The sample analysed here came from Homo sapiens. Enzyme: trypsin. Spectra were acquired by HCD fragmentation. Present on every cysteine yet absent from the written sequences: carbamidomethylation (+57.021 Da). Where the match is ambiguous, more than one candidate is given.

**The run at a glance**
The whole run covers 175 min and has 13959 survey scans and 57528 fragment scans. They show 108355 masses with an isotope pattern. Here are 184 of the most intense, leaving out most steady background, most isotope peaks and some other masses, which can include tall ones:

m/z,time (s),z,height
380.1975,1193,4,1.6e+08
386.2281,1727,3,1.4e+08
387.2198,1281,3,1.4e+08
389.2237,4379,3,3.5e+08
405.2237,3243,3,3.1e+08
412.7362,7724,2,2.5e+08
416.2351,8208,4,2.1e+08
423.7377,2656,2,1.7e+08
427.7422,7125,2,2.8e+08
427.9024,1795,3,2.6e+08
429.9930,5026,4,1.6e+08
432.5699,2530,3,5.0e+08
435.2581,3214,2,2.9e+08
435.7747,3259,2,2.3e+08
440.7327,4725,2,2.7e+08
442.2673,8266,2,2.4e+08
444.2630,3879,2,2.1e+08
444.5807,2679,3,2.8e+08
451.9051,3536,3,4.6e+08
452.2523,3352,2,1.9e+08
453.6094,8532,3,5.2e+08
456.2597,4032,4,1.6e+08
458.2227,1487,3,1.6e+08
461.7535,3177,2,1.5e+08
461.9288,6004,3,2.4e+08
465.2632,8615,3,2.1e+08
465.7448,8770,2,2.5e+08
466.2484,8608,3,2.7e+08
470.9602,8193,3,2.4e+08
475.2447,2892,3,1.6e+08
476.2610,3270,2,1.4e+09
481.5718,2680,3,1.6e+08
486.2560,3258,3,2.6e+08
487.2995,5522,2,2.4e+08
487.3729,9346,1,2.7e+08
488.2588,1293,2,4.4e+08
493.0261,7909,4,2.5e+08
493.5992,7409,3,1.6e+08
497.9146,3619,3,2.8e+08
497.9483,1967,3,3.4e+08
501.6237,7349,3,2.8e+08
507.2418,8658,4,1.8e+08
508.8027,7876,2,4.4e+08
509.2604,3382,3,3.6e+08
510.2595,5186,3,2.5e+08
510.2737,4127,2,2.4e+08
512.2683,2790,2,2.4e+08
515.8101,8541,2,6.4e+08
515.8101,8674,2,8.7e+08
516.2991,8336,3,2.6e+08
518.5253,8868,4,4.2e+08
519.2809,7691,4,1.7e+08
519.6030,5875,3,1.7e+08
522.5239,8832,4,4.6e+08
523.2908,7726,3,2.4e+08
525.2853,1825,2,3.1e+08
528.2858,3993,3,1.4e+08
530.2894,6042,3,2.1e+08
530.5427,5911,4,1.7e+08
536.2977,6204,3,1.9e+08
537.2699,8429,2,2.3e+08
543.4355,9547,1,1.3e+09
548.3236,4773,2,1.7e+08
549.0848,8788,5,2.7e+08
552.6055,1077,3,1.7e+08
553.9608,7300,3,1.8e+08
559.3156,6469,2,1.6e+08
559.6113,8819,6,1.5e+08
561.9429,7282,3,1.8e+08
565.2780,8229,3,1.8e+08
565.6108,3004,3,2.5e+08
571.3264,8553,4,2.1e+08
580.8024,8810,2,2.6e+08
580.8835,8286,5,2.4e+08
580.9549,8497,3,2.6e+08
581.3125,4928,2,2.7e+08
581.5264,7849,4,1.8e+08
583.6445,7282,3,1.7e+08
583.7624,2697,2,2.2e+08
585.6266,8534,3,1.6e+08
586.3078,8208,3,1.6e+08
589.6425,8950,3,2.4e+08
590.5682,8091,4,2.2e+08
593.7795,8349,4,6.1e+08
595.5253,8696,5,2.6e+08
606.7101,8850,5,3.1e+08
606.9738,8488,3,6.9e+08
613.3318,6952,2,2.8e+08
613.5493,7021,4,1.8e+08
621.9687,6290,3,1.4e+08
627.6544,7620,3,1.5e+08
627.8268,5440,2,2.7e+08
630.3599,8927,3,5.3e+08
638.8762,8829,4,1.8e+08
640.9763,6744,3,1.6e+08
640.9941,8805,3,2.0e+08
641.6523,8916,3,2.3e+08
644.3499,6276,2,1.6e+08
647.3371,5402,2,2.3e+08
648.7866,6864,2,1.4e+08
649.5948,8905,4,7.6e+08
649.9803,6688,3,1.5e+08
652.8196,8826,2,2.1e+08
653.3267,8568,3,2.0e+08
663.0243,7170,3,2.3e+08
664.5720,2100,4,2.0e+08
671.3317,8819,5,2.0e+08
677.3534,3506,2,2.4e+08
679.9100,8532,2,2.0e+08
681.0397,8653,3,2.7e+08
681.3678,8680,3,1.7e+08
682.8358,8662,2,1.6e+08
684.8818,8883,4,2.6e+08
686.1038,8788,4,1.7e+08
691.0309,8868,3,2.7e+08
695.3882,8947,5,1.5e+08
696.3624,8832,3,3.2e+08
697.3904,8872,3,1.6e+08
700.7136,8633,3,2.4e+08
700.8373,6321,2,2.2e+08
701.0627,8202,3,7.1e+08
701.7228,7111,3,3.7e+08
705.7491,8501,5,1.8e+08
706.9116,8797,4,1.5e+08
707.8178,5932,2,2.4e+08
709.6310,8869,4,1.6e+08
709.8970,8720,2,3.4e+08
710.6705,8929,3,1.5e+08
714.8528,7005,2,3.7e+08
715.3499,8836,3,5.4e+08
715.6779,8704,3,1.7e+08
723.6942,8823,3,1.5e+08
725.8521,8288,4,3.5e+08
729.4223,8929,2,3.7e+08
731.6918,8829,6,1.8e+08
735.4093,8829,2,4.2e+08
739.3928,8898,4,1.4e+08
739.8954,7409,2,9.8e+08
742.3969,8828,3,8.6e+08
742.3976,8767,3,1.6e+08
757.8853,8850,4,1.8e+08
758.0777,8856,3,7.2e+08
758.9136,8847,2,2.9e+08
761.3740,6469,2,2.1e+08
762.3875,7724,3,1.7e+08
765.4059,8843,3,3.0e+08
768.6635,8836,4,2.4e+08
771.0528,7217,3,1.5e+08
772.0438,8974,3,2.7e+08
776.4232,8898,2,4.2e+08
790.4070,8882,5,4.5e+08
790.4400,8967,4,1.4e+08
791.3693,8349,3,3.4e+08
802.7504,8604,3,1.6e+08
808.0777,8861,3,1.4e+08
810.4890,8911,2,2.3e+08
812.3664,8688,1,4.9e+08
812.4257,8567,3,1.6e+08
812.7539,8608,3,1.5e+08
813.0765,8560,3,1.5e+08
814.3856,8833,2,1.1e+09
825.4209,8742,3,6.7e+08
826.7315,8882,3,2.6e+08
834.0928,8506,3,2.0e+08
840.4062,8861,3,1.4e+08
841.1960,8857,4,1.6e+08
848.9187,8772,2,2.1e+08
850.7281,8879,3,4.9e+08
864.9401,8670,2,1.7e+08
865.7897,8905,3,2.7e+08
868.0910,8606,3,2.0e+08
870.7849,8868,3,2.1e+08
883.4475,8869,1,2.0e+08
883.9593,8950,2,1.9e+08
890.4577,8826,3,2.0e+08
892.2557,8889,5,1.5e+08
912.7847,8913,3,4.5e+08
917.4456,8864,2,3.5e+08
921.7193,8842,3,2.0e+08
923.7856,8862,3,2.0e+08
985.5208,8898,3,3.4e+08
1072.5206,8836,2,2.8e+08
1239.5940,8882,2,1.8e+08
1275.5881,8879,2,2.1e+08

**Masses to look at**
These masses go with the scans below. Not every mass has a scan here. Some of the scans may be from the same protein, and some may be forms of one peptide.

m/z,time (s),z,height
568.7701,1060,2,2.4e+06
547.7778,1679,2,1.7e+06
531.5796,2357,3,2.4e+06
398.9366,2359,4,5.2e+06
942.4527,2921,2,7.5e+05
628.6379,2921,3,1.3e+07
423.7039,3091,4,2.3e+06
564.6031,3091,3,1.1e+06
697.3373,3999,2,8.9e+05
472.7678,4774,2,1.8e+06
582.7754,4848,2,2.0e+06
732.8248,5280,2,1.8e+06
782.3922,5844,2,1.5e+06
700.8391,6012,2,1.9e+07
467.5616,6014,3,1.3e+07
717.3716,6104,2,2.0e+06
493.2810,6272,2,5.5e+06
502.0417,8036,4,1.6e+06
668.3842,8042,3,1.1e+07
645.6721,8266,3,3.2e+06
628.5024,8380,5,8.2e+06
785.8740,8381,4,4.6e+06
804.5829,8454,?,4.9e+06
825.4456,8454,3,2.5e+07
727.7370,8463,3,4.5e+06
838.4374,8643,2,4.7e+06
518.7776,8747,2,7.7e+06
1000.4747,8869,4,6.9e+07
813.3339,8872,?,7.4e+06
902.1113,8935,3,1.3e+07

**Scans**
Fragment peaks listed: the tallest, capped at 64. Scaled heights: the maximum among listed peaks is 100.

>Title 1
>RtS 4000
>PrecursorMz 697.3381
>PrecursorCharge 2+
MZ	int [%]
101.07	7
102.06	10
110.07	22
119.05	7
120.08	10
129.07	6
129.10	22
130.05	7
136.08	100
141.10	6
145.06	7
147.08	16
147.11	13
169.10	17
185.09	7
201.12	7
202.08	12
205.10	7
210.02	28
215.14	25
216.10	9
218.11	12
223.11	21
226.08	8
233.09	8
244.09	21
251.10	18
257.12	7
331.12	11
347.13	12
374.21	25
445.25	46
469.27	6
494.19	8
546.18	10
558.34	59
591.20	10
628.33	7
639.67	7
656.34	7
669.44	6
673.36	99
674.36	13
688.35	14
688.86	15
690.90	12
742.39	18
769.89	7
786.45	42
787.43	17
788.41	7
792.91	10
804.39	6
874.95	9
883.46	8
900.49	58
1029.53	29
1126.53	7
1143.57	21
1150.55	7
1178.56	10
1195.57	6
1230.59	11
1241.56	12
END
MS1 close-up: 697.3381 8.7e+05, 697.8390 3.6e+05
Ions assigned:
mz,ion
136.08,imm. Y
673.36,y6
558.34,y5
900.49,y8
445.25,y4
786.45,y7
1029.53,y9
374.21,y3
244.09,internal NE
223.11,a2
1143.57,y10
251.10,b2
147.08,y1
218.11,y2
347.13,b3-18
202.08,internal SN
331.12,internal SNE
1230.59,y11
591.20,b5-17
102.06,imm. E
216.10,internal NE-28
883.46,y8-17
494.19,b4
226.08,internal NE-18
233.09,b2-18
101.07,imm. Q
1126.53,y10-17
656.34,y6-17
130.05,y1-17
129.07,y1-18
Proposed peptide: YSNENLDLARAQ (almost certain)
From: Lon protease homolog, mitochondrial (LONP1, P36776)

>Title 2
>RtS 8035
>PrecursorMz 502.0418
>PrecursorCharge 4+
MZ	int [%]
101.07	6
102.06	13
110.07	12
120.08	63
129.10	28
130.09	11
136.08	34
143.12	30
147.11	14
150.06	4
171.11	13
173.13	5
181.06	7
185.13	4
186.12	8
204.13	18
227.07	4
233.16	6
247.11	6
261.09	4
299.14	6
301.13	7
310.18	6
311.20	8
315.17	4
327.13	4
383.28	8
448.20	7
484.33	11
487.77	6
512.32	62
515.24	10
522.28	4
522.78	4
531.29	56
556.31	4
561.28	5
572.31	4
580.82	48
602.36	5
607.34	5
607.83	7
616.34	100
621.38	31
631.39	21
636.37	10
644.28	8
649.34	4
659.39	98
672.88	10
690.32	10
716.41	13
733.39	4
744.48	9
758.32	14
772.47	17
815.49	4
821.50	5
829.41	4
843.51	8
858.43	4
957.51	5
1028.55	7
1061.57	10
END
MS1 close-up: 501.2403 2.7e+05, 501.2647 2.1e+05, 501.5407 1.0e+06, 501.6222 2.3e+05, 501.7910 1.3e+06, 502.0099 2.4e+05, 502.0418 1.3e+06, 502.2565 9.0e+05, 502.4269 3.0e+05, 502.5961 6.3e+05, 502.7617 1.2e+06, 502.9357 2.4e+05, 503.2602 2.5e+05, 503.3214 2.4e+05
Ions assigned:
mz,ion
616.34,y12^2+
659.39,b5
120.08,imm. F
512.32,b4
531.29,y10^2+
580.82,y11^2+
143.12,internal AV-28
129.10,y1-18
631.39,a5
204.13,y2
772.47,b6
147.11,y1
171.11,internal AV
102.06,imm. E
130.09,y1-17
484.33,a4
672.88,y13^2+
1061.57,y10
744.48,a6
383.28,b3
843.51,b7
186.12,y2-18
607.83,y12-17^2+
487.77,y9^2+
101.07,imm. Q
957.51,y9-17
522.78,y10-17^2+
185.13,internal IA
522.28,y10-18^2+
572.31,y11-17^2+
733.39,y7
315.17,y3-17
Proposed peptide: RILEFIAVSQLRGSTQGK isolated at M+2 (almost certain)
From: Lon protease homolog, mitochondrial (LONP1, P36776)

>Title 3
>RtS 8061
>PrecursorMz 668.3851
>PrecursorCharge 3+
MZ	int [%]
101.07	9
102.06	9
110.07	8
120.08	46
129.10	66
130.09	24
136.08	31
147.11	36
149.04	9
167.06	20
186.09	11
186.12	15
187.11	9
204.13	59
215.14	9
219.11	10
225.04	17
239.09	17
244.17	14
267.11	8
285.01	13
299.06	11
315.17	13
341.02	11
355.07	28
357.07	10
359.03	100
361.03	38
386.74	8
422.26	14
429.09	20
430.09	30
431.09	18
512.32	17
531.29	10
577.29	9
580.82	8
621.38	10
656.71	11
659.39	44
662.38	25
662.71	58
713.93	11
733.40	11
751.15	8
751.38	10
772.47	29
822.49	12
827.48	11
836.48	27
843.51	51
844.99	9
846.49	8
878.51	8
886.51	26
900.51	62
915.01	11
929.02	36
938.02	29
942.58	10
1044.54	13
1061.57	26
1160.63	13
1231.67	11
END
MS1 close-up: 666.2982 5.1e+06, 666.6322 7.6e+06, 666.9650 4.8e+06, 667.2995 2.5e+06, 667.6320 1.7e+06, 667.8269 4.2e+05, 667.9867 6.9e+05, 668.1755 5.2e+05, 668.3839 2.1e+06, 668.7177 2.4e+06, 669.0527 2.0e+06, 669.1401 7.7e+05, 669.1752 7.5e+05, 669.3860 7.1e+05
Ions assigned:
mz,ion
129.10,y1-18
900.51,b16^2+
204.13,y2
662.71,precursor-17^3+
843.51,b7
120.08,imm. F
659.39,b5
147.11,y1
929.02,b17^2+
772.47,b6
836.48,b15^2+
1061.57,y10
662.38,precursor-18^3+
130.09,y1-17
512.32,b4
186.12,y2-18
422.26,b7^2+
315.17,y3-17
1044.54,y10-17
1160.63,y11
733.40,y7
915.01,y17-18^2+
186.09,internal QG
713.93,b12^2+
1231.67,y12
827.48,b15-18^2+
942.58,b8
531.29,y10^2+
102.06,imm. E
187.11,y2-17
577.29,y6
101.07,imm. Q
386.74,b6^2+
580.82,y11^2+
Proposed peptide: RILEFIAVSQLRGSTQGK (almost certain)
From: Lon protease homolog, mitochondrial (LONP1, P36776)

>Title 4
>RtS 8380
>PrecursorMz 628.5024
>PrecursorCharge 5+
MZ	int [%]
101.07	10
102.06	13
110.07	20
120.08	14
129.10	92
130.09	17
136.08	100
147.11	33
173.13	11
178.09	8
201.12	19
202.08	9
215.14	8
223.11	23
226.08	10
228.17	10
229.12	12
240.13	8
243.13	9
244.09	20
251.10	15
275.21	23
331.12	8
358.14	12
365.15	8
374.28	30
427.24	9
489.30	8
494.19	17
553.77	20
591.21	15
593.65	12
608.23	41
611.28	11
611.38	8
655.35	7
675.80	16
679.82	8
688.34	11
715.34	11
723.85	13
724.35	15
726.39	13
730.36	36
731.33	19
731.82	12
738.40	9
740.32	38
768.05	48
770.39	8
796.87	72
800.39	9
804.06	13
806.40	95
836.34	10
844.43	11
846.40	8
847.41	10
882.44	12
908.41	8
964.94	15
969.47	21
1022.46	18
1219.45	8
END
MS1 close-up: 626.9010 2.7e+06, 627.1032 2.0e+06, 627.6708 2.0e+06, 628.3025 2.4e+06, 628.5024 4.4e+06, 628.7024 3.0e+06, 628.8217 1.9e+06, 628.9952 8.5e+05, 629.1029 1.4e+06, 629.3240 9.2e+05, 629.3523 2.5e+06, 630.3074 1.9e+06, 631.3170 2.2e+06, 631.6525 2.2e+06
Ions assigned:
mz,ion
136.08,imm. Y
806.40,y7
129.10,y1-18
796.87,y13^2+
768.05,y20^3+
608.23,b5
740.32,y12^2+
730.36,y19^3+
147.11,y1
374.28,y3
275.21,y2
223.11,a2
969.47,y8
244.09,internal NE
110.07,imm. H
553.77,y9^2+
201.12,internal LD-28
130.09,y1-17
494.19,b4
675.80,y11^2+
591.21,b5-17
251.10,b2
724.35,b13^2+ 13C
102.06,imm. E
723.85,b13^2+
229.12,internal LD
358.14,internal NEN
688.34,b12^2+
715.34,b13-17^2+
611.28,y10^2+
226.08,internal NE-18
101.07,imm. Q
228.17,internal VK
836.34,b7
202.08,internal SN
427.24,internal ARAQ
243.13,internal LE
365.15,b3
215.14,internal LE-28
846.40,y14^2+
489.30,y4
331.12,internal SNE
679.82,b12-17^2+
Proposed peptide: YSNENLDLARAQAVLEEDHYGMEDVKK isolated at M+1 (almost certain)
From: Lon protease homolog, mitochondrial (LONP1, P36776)

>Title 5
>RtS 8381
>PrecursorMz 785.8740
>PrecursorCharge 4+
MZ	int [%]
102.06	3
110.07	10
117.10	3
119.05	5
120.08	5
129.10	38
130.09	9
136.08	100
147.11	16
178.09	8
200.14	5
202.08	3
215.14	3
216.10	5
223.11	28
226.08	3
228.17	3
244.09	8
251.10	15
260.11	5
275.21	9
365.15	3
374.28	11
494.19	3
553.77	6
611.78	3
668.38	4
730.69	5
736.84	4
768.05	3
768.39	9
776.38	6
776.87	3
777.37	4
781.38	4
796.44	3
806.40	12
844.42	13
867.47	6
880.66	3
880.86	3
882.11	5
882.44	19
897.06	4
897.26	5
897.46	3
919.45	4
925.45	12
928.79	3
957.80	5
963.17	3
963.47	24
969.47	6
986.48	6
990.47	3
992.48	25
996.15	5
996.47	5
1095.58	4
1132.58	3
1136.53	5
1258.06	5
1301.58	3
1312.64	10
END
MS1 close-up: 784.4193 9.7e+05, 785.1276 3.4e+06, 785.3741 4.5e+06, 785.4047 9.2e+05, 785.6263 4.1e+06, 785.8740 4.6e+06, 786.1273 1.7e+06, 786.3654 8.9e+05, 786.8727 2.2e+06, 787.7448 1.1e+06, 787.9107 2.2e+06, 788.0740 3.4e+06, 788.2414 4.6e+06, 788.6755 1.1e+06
Ions assigned:
mz,ion
136.08,imm. Y
129.10,y1-18
223.11,a2
992.48,y26^3+
963.47,y25^3+
882.44,y23^3+
147.11,y1
251.10,b2
925.45,y24^3+
806.40,y7
374.28,y3
110.07,imm. H
768.39,y20^3+ 13C
275.21,y2
130.09,y1-17
244.09,internal NE
969.47,y8
553.77,y9^2+
216.10,internal NE-28
202.08,internal SN
102.06,imm. E
768.05,y20^3+
228.17,internal VK
494.19,b4
226.08,internal NE-18
365.15,b3
Proposed peptide: YSNEN[Deamidated]LDLARAQAVLEEDHYGMEDVKK isolated at M+2 (about even) / YSNENLDLARAQ[Deamidated]AVLEEDHYGMEDVKK isolated at M+2 (less likely) / YSNENLDLARAQAVLEEDHYGMEDVKK isolated at M+3 (less likely)
Either deamidation, or the instrument picked a heavier isotope.
From: Lon protease homolog, mitochondrial (LONP1, P36776)

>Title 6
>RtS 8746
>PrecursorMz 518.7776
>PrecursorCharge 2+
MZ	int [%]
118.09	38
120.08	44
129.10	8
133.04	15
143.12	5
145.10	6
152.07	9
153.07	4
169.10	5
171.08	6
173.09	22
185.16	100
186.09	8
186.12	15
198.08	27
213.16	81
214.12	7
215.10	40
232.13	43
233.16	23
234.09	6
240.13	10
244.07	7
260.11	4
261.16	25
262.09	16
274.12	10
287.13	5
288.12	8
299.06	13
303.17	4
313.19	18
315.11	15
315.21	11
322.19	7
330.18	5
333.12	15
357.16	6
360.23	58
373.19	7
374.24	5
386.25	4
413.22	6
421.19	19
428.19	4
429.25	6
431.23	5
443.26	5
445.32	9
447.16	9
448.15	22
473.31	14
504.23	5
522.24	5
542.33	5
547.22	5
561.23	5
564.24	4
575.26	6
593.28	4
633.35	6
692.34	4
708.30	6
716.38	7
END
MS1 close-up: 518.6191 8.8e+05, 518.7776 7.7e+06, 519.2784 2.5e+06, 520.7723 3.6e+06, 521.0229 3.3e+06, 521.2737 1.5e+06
Ions assigned:
mz,ion
185.16,a2
213.16,b2
360.23,b3
120.08,imm. F
232.13,y2
215.10,y2-17
118.09,y1
261.16,internal LF
233.16,internal LF-28
173.09,internal TA
421.19,internal FIC
262.09,internal CT
133.04,imm. C(cam)
315.11,internal CTA-18
333.12,internal CTA
473.31,b4
274.12,internal IC
447.16,internal CTAN
445.32,a4
186.09,internal AN
244.07,internal CT-18
214.12,y2-18
716.38,b6-18
145.10,internal TA-28
234.09,internal CT-28
633.35,b5
547.22,y5-17
374.24,internal LFI
522.24,internal FICT
287.13,internal TAN
564.24,y5
303.17,y3
Proposed peptide: VLFICTANV (almost certain)
From: Lon protease homolog, mitochondrial (LONP1, P36776)

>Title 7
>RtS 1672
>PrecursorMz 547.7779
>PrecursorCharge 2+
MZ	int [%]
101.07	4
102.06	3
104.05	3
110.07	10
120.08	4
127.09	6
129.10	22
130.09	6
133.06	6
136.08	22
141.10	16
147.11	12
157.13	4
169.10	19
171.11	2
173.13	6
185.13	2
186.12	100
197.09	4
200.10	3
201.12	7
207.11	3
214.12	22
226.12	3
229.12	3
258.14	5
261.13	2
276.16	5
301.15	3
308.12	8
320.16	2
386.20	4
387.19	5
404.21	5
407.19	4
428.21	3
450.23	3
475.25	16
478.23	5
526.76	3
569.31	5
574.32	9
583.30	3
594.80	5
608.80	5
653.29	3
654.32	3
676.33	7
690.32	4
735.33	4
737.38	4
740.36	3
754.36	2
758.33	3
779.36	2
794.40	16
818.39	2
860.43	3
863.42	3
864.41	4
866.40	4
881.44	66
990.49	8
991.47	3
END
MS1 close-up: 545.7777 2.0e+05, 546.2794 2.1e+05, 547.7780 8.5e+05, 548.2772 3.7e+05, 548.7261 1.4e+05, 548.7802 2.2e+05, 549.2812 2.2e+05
Ions assigned:
mz,ion
186.12,a2
881.44,y8
129.10,y1-18
136.08,imm. Y
214.12,b2
475.25,y4
794.40,y7
147.11,y1
574.32,y5
308.12,internal SGY
130.09,y1-17
404.21,y3
258.14,y2-18
276.16,y2
387.19,y3-17
737.38,y6
864.41,y8-17
101.07,imm. Q
386.20,y3-18
197.09,b2-17
407.19,internal VSGY
102.06,imm. E
200.10,internal AQ
863.42,y8-18
301.15,b3
171.11,internal VA
320.16,internal GYV
Proposed peptide: NVSGYVAQEK (almost certain)
From: Lon protease homolog, mitochondrial (LONP1, P36776)

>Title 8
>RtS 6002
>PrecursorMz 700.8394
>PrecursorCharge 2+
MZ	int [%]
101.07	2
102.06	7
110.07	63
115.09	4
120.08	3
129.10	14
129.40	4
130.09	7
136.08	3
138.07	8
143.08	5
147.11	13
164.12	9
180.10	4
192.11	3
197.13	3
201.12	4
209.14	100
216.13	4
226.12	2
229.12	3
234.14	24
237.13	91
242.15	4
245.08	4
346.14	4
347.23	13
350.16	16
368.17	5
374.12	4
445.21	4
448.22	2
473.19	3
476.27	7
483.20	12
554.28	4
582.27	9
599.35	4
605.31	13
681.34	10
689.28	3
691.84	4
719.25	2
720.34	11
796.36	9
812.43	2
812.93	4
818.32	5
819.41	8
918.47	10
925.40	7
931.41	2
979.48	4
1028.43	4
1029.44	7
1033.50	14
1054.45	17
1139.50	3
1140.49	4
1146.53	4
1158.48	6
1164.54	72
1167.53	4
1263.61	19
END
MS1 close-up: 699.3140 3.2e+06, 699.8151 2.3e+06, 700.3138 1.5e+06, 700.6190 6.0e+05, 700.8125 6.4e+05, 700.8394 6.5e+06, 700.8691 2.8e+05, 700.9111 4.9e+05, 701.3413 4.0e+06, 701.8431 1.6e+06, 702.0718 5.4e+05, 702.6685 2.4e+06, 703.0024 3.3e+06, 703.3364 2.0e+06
Ions assigned:
mz,ion
209.14,a2
237.13,b2
1164.54,y10
110.07,imm. H
234.14,y2
1263.61,y11
1054.45,b9
350.16,b3-18
1033.50,y9
129.10,y1-18
605.31,y5
147.11,y1
347.23,y3
483.20,b4
720.34,y6
918.47,y8
681.34,b6
582.27,b5
796.36,b7
819.41,y7
476.27,y4
102.06,imm. E
925.40,b8
130.09,y1-17
368.17,b3
216.13,y2-18
1167.53,b10
691.84,precursor-18^2+
445.21,internal VMDV
201.12,internal LS
374.12,internal DEE
346.14,internal VMD
245.08,internal DE
1146.53,y10-18
473.19,internal VDEE
Proposed peptide: HVMDVVDEELSK (almost certain)
From: Lon protease homolog, mitochondrial (LONP1, P36776)

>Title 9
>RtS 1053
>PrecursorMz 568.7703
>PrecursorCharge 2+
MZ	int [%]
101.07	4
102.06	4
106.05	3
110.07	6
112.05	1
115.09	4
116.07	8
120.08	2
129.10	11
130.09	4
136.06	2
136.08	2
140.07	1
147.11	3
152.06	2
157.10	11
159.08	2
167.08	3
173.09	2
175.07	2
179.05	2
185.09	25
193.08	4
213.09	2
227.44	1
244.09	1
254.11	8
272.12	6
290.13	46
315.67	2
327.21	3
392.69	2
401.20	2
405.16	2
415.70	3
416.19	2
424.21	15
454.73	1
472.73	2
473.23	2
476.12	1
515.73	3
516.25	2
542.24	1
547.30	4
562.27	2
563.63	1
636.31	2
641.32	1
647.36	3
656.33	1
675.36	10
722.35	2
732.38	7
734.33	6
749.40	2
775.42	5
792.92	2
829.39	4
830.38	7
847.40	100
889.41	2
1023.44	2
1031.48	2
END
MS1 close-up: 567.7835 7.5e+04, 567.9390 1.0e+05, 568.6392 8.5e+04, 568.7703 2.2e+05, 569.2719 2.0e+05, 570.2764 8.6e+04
Ions assigned:
mz,ion
847.40,b8
290.13,y3
185.09,internal PS
424.21,b8^2+
157.10,internal PS-28
675.36,b6
732.38,b7
830.38,b8-17
272.12,y3-18
193.08,y2
547.30,b5
101.07,imm. Q
167.08,internal PS-18
415.70,b8-17^2+
647.36,a6
106.05,y1
327.21,b3
175.07,y2-18
516.25,b10^2+
405.16,y4
1023.44,y10
472.73,b9^2+
136.08,imm. Y
1031.48,b10
213.09,internal DP
Proposed peptide: IGRGYQGDPSS (almost certain)
From: Lon protease homolog, mitochondrial (LONP1, P36776)

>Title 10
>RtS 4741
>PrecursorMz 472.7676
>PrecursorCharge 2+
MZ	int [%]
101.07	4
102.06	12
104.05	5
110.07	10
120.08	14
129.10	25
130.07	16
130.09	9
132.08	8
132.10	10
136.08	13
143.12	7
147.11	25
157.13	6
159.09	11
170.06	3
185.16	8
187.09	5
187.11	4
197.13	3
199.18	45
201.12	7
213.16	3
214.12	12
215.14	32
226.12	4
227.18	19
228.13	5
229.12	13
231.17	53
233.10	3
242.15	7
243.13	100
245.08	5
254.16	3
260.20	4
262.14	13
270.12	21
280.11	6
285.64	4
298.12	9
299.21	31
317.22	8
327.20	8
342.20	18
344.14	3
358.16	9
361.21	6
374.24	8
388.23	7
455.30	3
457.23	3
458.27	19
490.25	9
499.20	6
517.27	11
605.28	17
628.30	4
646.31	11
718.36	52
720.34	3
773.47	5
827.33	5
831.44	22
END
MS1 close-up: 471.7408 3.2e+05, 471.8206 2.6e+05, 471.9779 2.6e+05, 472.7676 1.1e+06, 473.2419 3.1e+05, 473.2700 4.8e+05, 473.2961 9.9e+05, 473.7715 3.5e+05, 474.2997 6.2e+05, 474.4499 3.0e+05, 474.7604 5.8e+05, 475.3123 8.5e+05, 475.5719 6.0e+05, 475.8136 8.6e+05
Ions assigned:
mz,ion
718.36,y6
199.18,a2
129.10,y1-18
147.11,y1
831.44,y7
227.18,b2
342.20,internal LID
605.28,y5
262.14,y2
102.06,imm. E
358.16,internal IDE
130.09,y1-17
490.25,y4
361.21,y3
457.23,internal IDEV
344.14,internal DEV
Proposed peptide: ILIDEVDK (almost certain)
From: Lon protease homolog, mitochondrial (LONP1, P36776)

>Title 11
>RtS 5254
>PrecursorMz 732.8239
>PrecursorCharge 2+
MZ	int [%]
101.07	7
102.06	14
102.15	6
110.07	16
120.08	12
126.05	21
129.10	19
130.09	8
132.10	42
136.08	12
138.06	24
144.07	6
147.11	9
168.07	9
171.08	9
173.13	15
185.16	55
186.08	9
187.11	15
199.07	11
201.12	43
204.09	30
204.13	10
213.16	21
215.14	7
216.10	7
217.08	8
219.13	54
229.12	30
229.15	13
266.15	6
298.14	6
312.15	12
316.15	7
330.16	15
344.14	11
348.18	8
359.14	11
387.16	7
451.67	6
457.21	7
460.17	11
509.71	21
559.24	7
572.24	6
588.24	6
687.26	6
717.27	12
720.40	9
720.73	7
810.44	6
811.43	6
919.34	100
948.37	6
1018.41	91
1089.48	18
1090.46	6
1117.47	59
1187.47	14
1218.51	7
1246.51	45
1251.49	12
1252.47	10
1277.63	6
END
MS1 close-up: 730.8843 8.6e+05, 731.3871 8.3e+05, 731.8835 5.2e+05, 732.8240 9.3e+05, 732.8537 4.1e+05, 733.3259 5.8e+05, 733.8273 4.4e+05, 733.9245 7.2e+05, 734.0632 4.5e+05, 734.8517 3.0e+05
Ions assigned:
mz,ion
919.34,b8
1018.41,b9
1117.47,b10
219.13,y2
1246.51,b11
201.12,y2-18
132.10,y1
229.12,internal VE
509.71,b9^2+
1089.48,a10
330.16,y3-18
102.06,imm. E
717.27,b6
460.17,b8^2+
359.14,b6^2+
199.07,internal ES-18
217.08,internal ES
348.18,y3
387.16,b3
316.15,internal VES
559.24,b10^2+
298.14,internal VES-18
588.24,b5
Proposed peptide: RDDSNESDVVESL (almost certain)
From: Lon protease homolog, mitochondrial (LONP1, P36776)

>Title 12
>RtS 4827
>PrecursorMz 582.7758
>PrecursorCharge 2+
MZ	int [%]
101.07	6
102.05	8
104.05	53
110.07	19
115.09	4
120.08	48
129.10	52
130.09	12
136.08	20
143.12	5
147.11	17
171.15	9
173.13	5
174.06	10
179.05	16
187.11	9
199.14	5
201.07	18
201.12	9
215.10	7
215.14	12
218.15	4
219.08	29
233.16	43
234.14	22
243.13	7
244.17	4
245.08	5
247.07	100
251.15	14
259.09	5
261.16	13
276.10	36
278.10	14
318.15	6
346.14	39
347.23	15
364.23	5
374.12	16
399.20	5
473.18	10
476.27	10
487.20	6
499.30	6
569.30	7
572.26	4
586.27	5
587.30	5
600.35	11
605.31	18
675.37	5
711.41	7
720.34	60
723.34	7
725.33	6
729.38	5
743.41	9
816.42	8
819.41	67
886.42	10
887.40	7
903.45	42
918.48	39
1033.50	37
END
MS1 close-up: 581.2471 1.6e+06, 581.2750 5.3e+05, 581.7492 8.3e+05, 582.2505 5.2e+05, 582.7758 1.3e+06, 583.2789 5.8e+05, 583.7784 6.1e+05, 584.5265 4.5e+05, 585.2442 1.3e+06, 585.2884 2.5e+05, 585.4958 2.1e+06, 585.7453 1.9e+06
Against scan 8, this peptide measures about 236.13 Da lighter. Recurring here: that scan's y2, y3, y4, y5, y6, y7, y8 and y9. Shifted by that mass: that scan's b4 to 247.07 (b2 here), b5 to 346.14 (b3 here).
Ions assigned:
mz,ion
247.07,b2
819.41,y7
720.34,y6
104.05,imm. M
129.10,y1-18
918.48,y8
346.14,b3
1033.50,y9
219.08,a2
234.14,y2
605.31,y5
147.11,y1
374.12,internal DEE
347.23,y3
130.09,y1-17
215.14,internal EL-28
476.27,y4
473.18,internal VDEE
187.11,internal DV-28
171.15,internal VV-28
201.12,internal LS
102.05,imm. E
243.13,internal EL
215.10,internal DV
318.15,a3
487.20,internal DEEL
245.08,internal DE
199.14,internal VV
587.30,y5-18
173.13,internal LS-28
259.09,internal EE
Proposed peptide: MDVVDEELSK (almost certain)
From: Lon protease homolog, mitochondrial (LONP1, P36776)

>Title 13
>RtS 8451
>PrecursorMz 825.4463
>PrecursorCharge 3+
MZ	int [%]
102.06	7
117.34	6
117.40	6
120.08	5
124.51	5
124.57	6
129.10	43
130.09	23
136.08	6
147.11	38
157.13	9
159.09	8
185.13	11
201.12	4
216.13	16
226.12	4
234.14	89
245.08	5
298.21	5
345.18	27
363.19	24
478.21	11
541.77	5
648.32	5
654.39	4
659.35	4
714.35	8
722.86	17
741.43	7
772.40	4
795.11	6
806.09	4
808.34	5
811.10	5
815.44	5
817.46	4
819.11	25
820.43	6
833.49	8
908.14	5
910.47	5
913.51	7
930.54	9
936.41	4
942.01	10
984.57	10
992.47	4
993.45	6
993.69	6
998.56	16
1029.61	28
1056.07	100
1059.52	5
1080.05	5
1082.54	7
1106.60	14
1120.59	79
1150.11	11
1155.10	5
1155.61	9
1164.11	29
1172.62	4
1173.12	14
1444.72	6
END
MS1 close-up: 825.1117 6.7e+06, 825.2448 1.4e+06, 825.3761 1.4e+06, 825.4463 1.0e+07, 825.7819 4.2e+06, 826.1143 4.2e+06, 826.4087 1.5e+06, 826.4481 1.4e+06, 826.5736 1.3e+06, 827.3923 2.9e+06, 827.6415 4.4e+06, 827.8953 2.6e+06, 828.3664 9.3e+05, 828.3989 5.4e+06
Ions assigned:
mz,ion
1056.07,b19^2+
234.14,y2
1120.59,b20^2+
129.10,y1-18
147.11,y1
1164.11,b21^2+
1029.61,b9
345.18,y3-18
819.11,precursor-18^3+
363.19,y3
130.09,y1-17
722.86,y13^2+
998.56,b18^2+
216.13,y2-18
185.13,b2
478.21,y4
942.01,b17^2+
1155.61,b21-17^2+
930.54,b8
157.13,a2
833.49,b15^2+
714.35,y13-17^2+
102.06,imm. E
913.51,b16^2+
741.43,b13^2+
820.43,y15-17^2+
136.08,imm. Y
1444.72,y13
648.32,y6
1080.05,y19-17^2+
910.47,y16^2+
808.34,y7
298.21,b3
245.08,internal DE
1155.10,b21-18^2+
992.47,y9
772.40,y14^2+
654.39,b6
226.12,internal PQ
817.46,b7
Proposed peptide: LAIAERYLVPQARALCGLDESK isolated at M+1 (almost certain)
From: Lon protease homolog, mitochondrial (LONP1, P36776)

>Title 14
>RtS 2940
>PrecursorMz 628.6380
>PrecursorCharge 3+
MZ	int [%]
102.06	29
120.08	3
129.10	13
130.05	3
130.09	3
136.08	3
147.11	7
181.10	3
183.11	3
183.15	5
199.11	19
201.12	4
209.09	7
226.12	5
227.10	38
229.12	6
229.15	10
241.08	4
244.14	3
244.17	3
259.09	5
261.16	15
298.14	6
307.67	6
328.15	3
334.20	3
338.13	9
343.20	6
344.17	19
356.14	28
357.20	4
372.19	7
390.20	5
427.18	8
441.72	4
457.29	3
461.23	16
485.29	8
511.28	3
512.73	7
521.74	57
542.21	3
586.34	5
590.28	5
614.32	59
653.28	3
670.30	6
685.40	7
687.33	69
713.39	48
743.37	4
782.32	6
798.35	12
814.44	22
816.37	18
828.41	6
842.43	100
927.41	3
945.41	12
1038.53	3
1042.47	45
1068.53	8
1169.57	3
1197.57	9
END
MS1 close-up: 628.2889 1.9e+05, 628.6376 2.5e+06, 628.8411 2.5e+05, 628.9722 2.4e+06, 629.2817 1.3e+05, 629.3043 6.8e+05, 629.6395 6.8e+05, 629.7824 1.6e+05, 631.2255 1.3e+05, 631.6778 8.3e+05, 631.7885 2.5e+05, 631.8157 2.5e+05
Ions assigned:
mz,ion
842.43,b7
687.33,y6
614.32,b5
521.74,y9^2+
713.39,b6
1042.47,y9
227.10,internal EP
102.06,imm. E
356.14,internal EPE
814.44,a7
199.11,internal EP-28
344.17,y6^2+
816.37,y7
461.23,y4
261.16,y2
129.10,y1-18
945.41,y8
798.35,y7-18
338.13,internal EPE-18
1197.57,b10
485.29,b4
1068.53,b9
427.18,internal EPEA
147.11,y1
685.40,a6
209.09,internal EP-18
512.73,y9-18^2+
229.12,internal EV
298.14,internal PEA
670.30,y6-17
307.67,b5^2+
590.28,y5
390.20,y3
259.09,internal EE
241.08,internal EE-18
357.20,b6^2+
201.12,internal EV-28
927.41,y8-18
653.28,internal PEEPEA
1169.57,a10
130.09,y1-17
244.14,b2
457.29,a4
Proposed peptide: SRQLEVEPEEPEAENK (almost certain)
From: Lon protease homolog, mitochondrial (LONP1, P36776)

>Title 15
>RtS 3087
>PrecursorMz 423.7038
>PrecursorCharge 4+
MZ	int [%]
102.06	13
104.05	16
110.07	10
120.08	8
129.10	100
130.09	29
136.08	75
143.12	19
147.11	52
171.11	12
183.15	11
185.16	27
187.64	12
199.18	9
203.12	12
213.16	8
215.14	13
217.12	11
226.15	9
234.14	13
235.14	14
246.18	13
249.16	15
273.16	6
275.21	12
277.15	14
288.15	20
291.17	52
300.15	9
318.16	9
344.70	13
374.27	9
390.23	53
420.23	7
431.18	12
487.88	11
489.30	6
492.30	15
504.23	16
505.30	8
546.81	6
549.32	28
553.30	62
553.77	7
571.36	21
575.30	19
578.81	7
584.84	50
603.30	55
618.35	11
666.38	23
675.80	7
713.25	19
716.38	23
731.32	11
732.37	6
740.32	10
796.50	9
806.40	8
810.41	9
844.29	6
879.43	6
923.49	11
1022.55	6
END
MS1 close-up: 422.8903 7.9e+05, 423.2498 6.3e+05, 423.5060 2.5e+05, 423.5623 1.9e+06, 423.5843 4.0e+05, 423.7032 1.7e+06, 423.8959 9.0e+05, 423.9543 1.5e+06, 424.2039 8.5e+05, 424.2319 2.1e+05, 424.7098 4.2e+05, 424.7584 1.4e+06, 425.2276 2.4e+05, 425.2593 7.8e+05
Ions assigned:
mz,ion
129.10,y1-18
136.08,imm. Y
147.11,y1
130.09,y1-17
185.16,a2
104.05,imm. M
102.06,imm. E
187.64,y3^2+
275.21,y2
618.35,y5
731.32,y12-18^2+
110.07,imm. H
740.32,y12^2+
374.27,y3
213.16,b2
806.40,y7
553.77,y9^2+
675.80,y11^2+
489.30,y4
732.37,y6-17
Proposed peptide: VLEEDHYGMEDVKK (almost certain)
From: Lon protease homolog, mitochondrial (LONP1, P36776)

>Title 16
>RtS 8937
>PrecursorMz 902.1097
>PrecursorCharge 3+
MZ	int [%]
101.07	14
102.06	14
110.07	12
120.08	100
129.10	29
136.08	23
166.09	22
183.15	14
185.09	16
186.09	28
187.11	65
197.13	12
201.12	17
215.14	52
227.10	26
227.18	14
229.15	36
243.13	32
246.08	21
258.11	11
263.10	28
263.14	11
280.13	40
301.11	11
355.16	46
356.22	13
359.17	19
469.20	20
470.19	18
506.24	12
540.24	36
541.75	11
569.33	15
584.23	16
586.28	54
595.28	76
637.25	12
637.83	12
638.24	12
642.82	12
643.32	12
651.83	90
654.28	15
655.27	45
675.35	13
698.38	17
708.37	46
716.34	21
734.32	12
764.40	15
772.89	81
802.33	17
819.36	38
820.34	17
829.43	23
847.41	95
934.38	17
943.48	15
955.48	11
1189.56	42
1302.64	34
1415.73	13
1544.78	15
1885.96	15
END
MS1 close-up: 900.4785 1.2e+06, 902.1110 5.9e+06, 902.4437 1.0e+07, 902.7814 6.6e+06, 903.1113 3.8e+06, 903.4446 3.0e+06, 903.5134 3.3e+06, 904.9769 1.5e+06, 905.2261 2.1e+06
Ions assigned:
mz,ion
120.08,imm. F
847.41,b8
651.83,b13^2+
772.89,b15^2+
595.28,b12^2+
586.28,b12-18^2+
215.14,internal LE-28
355.16,internal PEQ
708.37,b14^2+
1189.56,b12
280.13,y2
819.36,y7
540.24,internal PEQNA
1302.64,b13
243.13,internal LE
263.10,y2-17
186.09,internal QG
227.10,internal PE
829.43,b16^2+
136.08,imm. Y
166.09,y1
469.20,internal PEQN
470.19,internal DPEQ
934.38,y8
802.33,y7-17
185.09,internal PS
943.48,b18^2+
569.33,internal PSSALL
1544.78,b15
1885.96,b18
102.06,imm. E
227.18,internal LL
101.07,imm. Q
675.35,b6
1415.73,b14
356.22,internal LLE
643.32,b13-17^2+
642.82,b13-18^2+
301.11,internal QGD
258.11,internal EQ
Proposed peptide: IGRGYQGDPSSALLELLDPEQNANF (highly likely)
From: Lon protease homolog, mitochondrial (LONP1, P36776)

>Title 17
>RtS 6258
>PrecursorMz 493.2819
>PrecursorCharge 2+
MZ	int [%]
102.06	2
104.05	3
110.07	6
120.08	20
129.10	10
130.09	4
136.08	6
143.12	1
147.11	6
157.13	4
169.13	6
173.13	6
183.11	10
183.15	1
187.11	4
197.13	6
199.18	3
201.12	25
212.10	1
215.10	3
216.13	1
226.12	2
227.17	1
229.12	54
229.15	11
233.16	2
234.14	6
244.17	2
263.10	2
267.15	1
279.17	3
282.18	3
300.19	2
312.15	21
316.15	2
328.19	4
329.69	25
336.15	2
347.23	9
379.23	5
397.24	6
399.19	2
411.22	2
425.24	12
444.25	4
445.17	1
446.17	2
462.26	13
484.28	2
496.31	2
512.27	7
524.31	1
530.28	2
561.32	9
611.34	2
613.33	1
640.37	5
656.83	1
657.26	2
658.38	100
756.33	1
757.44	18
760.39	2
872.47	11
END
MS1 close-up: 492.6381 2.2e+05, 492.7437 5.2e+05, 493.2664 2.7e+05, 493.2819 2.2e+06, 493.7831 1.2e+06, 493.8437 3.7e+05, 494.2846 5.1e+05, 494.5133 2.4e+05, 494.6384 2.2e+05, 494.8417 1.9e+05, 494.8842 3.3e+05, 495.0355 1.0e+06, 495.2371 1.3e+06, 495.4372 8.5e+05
Ions assigned:
mz,ion
658.38,y6
229.12,b2
201.12,a2
329.69,y6^2+
312.15,internal DVP
757.44,y7
462.26,y4
425.24,b4
872.47,y8
129.10,y1-18
347.23,y3
561.32,y5
512.27,internal PVDLS
234.14,y2
147.11,y1
397.24,a4
169.13,internal VP-28
197.13,internal VP
640.37,y6-18
379.23,y7^2+
328.19,b3
187.11,internal DV-28
130.09,y1-17
444.25,y4-18
215.10,internal DV
411.22,internal DVPV
300.19,a3
496.31,a5
484.28,precursor-18^2+
316.15,internal DLS
216.13,y2-18
524.31,b5
Proposed peptide: LDVPVDLSK (almost certain)
From: Lon protease homolog, mitochondrial (LONP1, P36776)

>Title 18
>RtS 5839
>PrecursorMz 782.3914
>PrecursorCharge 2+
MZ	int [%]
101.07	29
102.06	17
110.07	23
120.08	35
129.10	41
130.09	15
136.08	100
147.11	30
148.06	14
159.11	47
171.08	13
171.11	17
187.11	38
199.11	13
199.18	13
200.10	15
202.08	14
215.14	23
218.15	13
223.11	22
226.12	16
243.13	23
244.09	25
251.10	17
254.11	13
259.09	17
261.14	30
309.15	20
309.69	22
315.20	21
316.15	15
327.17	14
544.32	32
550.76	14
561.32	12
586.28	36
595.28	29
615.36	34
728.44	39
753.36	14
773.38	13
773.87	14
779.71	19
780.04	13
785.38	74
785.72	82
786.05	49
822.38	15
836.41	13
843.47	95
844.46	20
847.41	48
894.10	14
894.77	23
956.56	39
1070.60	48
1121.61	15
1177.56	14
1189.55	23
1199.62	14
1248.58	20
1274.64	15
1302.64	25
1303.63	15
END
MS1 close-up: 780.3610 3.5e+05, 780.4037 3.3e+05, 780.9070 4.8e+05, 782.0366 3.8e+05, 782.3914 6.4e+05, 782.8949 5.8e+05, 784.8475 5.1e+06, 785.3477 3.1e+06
Against scan 1, this peptide measures about 170.11 Da heavier. The peaks in common include scan 1's b2. Moved by the same mass: scan 1's y3 to 544.32 (y5 here), y4 to 615.36 (y6 here), y5 to 728.44 (y7 here), y6 to 843.47 (y8 here), y7 to 956.56 (y9 here).
Ions assigned:
mz,ion
136.08,imm. Y
843.47,y8
1070.60,y10
728.44,y7
956.56,y9
615.36,y6
544.32,y5
101.07,imm. Q
223.11,a2
171.11,y2-18
102.06,imm. E
251.10,b2
773.87,precursor-17^2+
1199.62,y11
773.38,precursor-18^2+
Proposed peptide: YSNENLDLARAQAV (almost certain)
From: Lon protease homolog, mitochondrial (LONP1, P36776)

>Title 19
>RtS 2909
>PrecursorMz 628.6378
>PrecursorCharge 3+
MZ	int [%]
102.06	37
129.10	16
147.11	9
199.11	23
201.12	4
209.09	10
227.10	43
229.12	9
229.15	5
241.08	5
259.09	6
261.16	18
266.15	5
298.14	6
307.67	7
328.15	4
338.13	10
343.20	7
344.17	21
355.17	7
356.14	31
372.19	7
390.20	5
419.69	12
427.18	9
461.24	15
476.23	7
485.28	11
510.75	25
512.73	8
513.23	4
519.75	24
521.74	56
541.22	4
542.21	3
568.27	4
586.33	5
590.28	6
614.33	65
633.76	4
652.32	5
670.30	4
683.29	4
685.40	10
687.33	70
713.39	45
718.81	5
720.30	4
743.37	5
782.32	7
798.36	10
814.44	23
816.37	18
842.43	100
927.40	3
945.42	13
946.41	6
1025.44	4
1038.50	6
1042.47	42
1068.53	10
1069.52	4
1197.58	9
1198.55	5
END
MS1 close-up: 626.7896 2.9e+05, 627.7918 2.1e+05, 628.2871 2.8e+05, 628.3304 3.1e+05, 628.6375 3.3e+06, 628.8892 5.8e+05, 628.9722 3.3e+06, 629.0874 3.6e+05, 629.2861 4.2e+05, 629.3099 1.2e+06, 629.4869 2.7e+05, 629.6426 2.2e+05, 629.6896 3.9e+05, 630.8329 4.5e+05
Same precursor as scan 14. The peaks in common include that scan's y4, y5, y6, y6^2+, y7, y8, y9 and y9^2+.
Ions assigned:
mz,ion
842.43,b7
687.33,y6
614.33,b5
521.74,y9^2+
713.39,b6
227.10,internal EP
1042.47,y9
102.06,imm. E
356.14,internal EPE
814.44,a7
199.11,internal EP-28
344.17,y6^2+
816.37,y7
261.16,y2
129.10,y1-18
461.24,y4
945.42,y8
485.28,b4
798.36,y7-18
1068.53,b9
209.09,internal EP-18
685.40,a6
338.13,internal EPE-18
427.18,internal EPEA
229.12,internal EV
1197.58,b10
147.11,y1
512.73,y9-18^2+
372.19,y3-18
355.17,b3-17
307.67,b5^2+
590.28,y5
298.14,internal PEA
259.09,internal EE
390.20,y3
586.33,a5
241.08,internal EE-18
201.12,internal EV-28
670.30,y6-17
1025.44,y9-17
513.23,y9-17^2+
927.40,y8-18
Proposed peptide: SRQLEVEPEEPEAENK (almost certain)
From: Lon protease homolog, mitochondrial (LONP1, P36776)

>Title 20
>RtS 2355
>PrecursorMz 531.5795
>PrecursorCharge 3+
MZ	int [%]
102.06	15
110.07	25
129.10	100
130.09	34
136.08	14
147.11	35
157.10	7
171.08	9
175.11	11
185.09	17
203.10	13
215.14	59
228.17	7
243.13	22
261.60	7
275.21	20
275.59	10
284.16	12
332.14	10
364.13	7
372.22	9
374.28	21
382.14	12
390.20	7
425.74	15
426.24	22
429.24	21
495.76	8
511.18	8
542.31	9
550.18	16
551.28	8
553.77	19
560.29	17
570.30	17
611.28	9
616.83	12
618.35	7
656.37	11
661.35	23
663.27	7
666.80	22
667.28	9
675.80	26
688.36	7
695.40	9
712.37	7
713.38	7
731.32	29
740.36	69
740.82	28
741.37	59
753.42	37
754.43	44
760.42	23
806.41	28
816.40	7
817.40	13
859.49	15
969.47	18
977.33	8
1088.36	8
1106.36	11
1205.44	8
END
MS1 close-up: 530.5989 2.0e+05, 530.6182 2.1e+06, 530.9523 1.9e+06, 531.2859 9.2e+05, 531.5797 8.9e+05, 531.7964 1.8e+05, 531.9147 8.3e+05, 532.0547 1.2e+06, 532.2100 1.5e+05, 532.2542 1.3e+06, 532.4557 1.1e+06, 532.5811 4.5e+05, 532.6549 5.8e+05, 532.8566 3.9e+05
Compared with scan 15, the neutral mass is about 99.07 Da lighter. The peaks in common include scan 15's y1, y2, y3, y5, y7, y9^2+ and y11^2+.
Ions assigned:
mz,ion
129.10,y1-18
215.14,a2
147.11,y1
130.09,y1-17
731.32,y12-18^2+
806.41,y7
675.80,y11^2+
110.07,imm. H
243.13,b2
666.80,y11-18^2+
374.28,y3
275.21,y2
553.77,y9^2+
969.47,y8
102.06,imm. E
136.08,imm. Y
382.14,internal EDH
667.28,y11-17^2+
611.28,y10^2+
511.18,internal EEDH
618.35,y5
364.13,internal EDH-18
Proposed peptide: LEEDHYGMEDVKK (almost certain)
From: Lon protease homolog, mitochondrial (LONP1, P36776)

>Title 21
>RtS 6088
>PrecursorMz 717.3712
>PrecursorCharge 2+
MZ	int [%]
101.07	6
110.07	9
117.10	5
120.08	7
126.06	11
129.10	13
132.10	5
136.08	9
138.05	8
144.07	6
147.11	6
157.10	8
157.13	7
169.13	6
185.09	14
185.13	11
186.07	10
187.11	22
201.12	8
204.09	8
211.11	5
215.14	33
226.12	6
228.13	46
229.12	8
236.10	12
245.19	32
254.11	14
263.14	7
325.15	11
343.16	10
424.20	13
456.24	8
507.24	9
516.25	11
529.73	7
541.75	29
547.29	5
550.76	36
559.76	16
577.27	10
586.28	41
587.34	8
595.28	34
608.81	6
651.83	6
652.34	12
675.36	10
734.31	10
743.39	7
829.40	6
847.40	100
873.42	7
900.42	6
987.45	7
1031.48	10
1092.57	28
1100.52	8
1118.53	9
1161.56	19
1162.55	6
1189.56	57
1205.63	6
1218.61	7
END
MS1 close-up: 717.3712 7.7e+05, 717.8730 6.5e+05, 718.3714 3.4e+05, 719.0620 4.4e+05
Relative to scan 9, this peptide measures about 297.20 Da heavier. Shared peaks include that scan's b6, b8, b8^2+, b10 and b10^2+. Shifted by that mass: scan 9's y3 to 587.34 (y6 here).
Ions assigned:
mz,ion
847.40,b8
1189.56,b12
586.28,b12-18^2+
550.76,b11-18^2+
595.28,b12^2+
245.19,y2
1161.56,a12
559.76,b11^2+
185.09,internal PS
424.20,b8^2+
516.25,b10^2+
185.13,internal AL
1031.48,b10
343.16,internal PSSA
675.36,b6
136.08,imm. Y
507.24,b10-18^2+
1118.53,b11
587.34,y6
1100.52,b11-18
157.10,internal PS-28
456.24,internal PSSAL
157.13,internal AL-28
101.07,imm. Q
651.83,b13^2+
829.40,b8-18
132.10,y1
Proposed peptide: IGRGYQGDPSSALL (almost certain)
From: Lon protease homolog, mitochondrial (LONP1, P36776)

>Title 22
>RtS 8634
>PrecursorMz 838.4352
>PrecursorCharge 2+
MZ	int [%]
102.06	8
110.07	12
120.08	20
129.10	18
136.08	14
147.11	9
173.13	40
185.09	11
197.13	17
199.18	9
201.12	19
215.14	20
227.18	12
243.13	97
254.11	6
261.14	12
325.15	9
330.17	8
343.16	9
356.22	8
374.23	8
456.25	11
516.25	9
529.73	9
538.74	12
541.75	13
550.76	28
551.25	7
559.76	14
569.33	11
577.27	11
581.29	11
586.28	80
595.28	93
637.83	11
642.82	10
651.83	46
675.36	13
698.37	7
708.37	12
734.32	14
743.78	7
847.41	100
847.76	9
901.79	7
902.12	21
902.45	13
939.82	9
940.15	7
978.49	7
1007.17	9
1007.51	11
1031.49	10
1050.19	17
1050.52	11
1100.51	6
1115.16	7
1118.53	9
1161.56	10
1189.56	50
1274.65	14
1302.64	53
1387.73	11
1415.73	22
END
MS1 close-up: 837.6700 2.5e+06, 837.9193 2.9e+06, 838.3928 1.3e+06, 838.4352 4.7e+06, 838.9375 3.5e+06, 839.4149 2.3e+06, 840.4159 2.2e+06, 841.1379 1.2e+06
Relative to scan 21, this peptide measures about 242.13 Da heavier. The peaks in common include that scan's b8, b10, b10^2+, b11, b11^2+, b12, b12^2+ and b13^2+. Shifted by that mass: scan 21's y1 to 374.23 (y3 here).
Ions assigned:
mz,ion
847.41,b8
243.13,y2-18
595.28,b12^2+
586.28,b12-18^2+
1302.64,b13
1189.56,b12
651.83,b13^2+
550.76,b11-18^2+
1415.73,b14
1274.65,a13
559.76,b11^2+
136.08,imm. Y
675.36,b6
227.18,internal LL
261.14,y2
708.37,b14^2+
569.33,internal PSSALL
456.25,internal PSSAL
1387.73,a14
185.09,internal PS
1031.49,b10
1161.56,a12
642.82,b13-18^2+
199.18,internal LL-28
1118.53,b11
516.25,b10^2+
343.16,internal PSSA
374.23,y3
356.22,y3-18
102.06,imm. E
551.25,b11-17^2+
1100.51,b11-18
Proposed peptide: IGRGYQGDPSSALLEL (highly likely)
From: Lon protease homolog, mitochondrial (LONP1, P36776)

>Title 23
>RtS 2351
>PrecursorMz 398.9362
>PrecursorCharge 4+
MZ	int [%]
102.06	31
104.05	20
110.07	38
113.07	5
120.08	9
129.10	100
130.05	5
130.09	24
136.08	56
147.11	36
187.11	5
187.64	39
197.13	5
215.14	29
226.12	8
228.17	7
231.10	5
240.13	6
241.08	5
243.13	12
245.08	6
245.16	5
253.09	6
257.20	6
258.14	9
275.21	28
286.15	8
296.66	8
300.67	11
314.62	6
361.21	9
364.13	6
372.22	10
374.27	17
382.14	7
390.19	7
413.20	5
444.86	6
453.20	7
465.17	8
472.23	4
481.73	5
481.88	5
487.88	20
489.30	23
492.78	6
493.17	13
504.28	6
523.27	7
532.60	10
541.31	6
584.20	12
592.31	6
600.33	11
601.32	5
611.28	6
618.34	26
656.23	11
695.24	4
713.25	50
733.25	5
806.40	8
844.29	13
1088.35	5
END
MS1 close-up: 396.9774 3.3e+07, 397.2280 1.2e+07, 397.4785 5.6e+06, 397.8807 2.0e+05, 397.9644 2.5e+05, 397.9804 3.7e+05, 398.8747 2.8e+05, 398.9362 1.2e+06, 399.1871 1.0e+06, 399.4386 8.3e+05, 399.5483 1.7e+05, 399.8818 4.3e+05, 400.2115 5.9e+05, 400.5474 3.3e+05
The same neutral mass as scan 20, in a different charge state and at about the same time. The peaks in common include that scan's b2, y1, y2, y3, y5, y7 and y10^2+.
Ions assigned:
mz,ion
129.10,y1-18
136.08,imm. Y
187.64,y3^2+
110.07,imm. H
147.11,y1
102.06,imm. E
215.14,a2
275.21,y2
618.34,y5
130.09,y1-17
489.30,y4
104.05,imm. M
374.27,y3
243.13,b2
600.33,y5-18
300.67,y5-18^2+
806.40,y7
228.17,internal VK
382.14,internal EDH
253.09,internal DH
611.28,y10^2+
245.08,internal ED
364.13,internal EDH-18
257.20,y2-18
601.32,y5-17
245.16,y4^2+
Proposed peptide: LEEDHYGMEDVKK (almost certain)
From: Lon protease homolog, mitochondrial (LONP1, P36776)

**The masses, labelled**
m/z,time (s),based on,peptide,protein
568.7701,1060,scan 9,IGRGYQGDPSS,LONP1
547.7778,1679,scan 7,NVSGYVAQEK,LONP1
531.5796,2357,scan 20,LEEDHYGMEDVKK,LONP1
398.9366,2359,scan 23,LEEDHYGMEDVKK,LONP1
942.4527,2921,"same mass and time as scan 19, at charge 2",SRQLEVEPEEPEAENK,LONP1
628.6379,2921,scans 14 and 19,SRQLEVEPEEPEAENK,LONP1
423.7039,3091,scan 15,VLEEDHYGMEDVKK,LONP1
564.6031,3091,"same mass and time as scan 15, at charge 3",VLEEDHYGMEDVKK,LONP1
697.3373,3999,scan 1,YSNENLDLARAQ,LONP1
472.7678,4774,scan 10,ILIDEVDK,LONP1
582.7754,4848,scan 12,MDVVDEELSK,LONP1
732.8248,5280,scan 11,RDDSNESDVVESL,LONP1
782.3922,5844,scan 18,YSNENLDLARAQAV,LONP1
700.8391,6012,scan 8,HVMDVVDEELSK,LONP1
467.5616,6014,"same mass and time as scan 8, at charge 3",HVMDVVDEELSK,LONP1
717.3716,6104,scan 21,IGRGYQGDPSSALL,LONP1
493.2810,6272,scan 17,LDVPVDLSK,LONP1
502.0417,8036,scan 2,RILEFIAVSQLRGSTQGK isolated at M+2,LONP1
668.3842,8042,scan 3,RILEFIAVSQLRGSTQGK,LONP1
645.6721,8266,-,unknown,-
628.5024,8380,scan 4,YSNENLDLARAQAVLEEDHYGMEDVKK isolated at M+1,LONP1
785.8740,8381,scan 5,YSNEN[Deamidated]LDLARAQAVLEEDHYGMEDVKK isolated at M+2 (uncertain),LONP1
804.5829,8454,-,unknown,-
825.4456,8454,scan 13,LAIAERYLVPQARALCGLDESK isolated at M+1,LONP1
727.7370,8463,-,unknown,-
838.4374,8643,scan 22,IGRGYQGDPSSALLEL,LONP1
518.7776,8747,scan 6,VLFICTANV,LONP1
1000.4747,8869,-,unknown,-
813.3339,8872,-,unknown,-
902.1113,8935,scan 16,IGRGYQGDPSSALLELLDPEQNANF,LONP1

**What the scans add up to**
- Scans 1, 2, 3, 4, 5, 6, 7, 8, 9, 10, 11, 12, 13, 14, 15, 16, 17, 18, 19, 20, 21, 22 and 23: 19 peptides of Lon protease homolog, mitochondrial (LONP1, P36776). These scans cover residues 170-182, 217-232, 433-444, 473-517, 587-619, 624-641 and 657-688 of its 959 residues.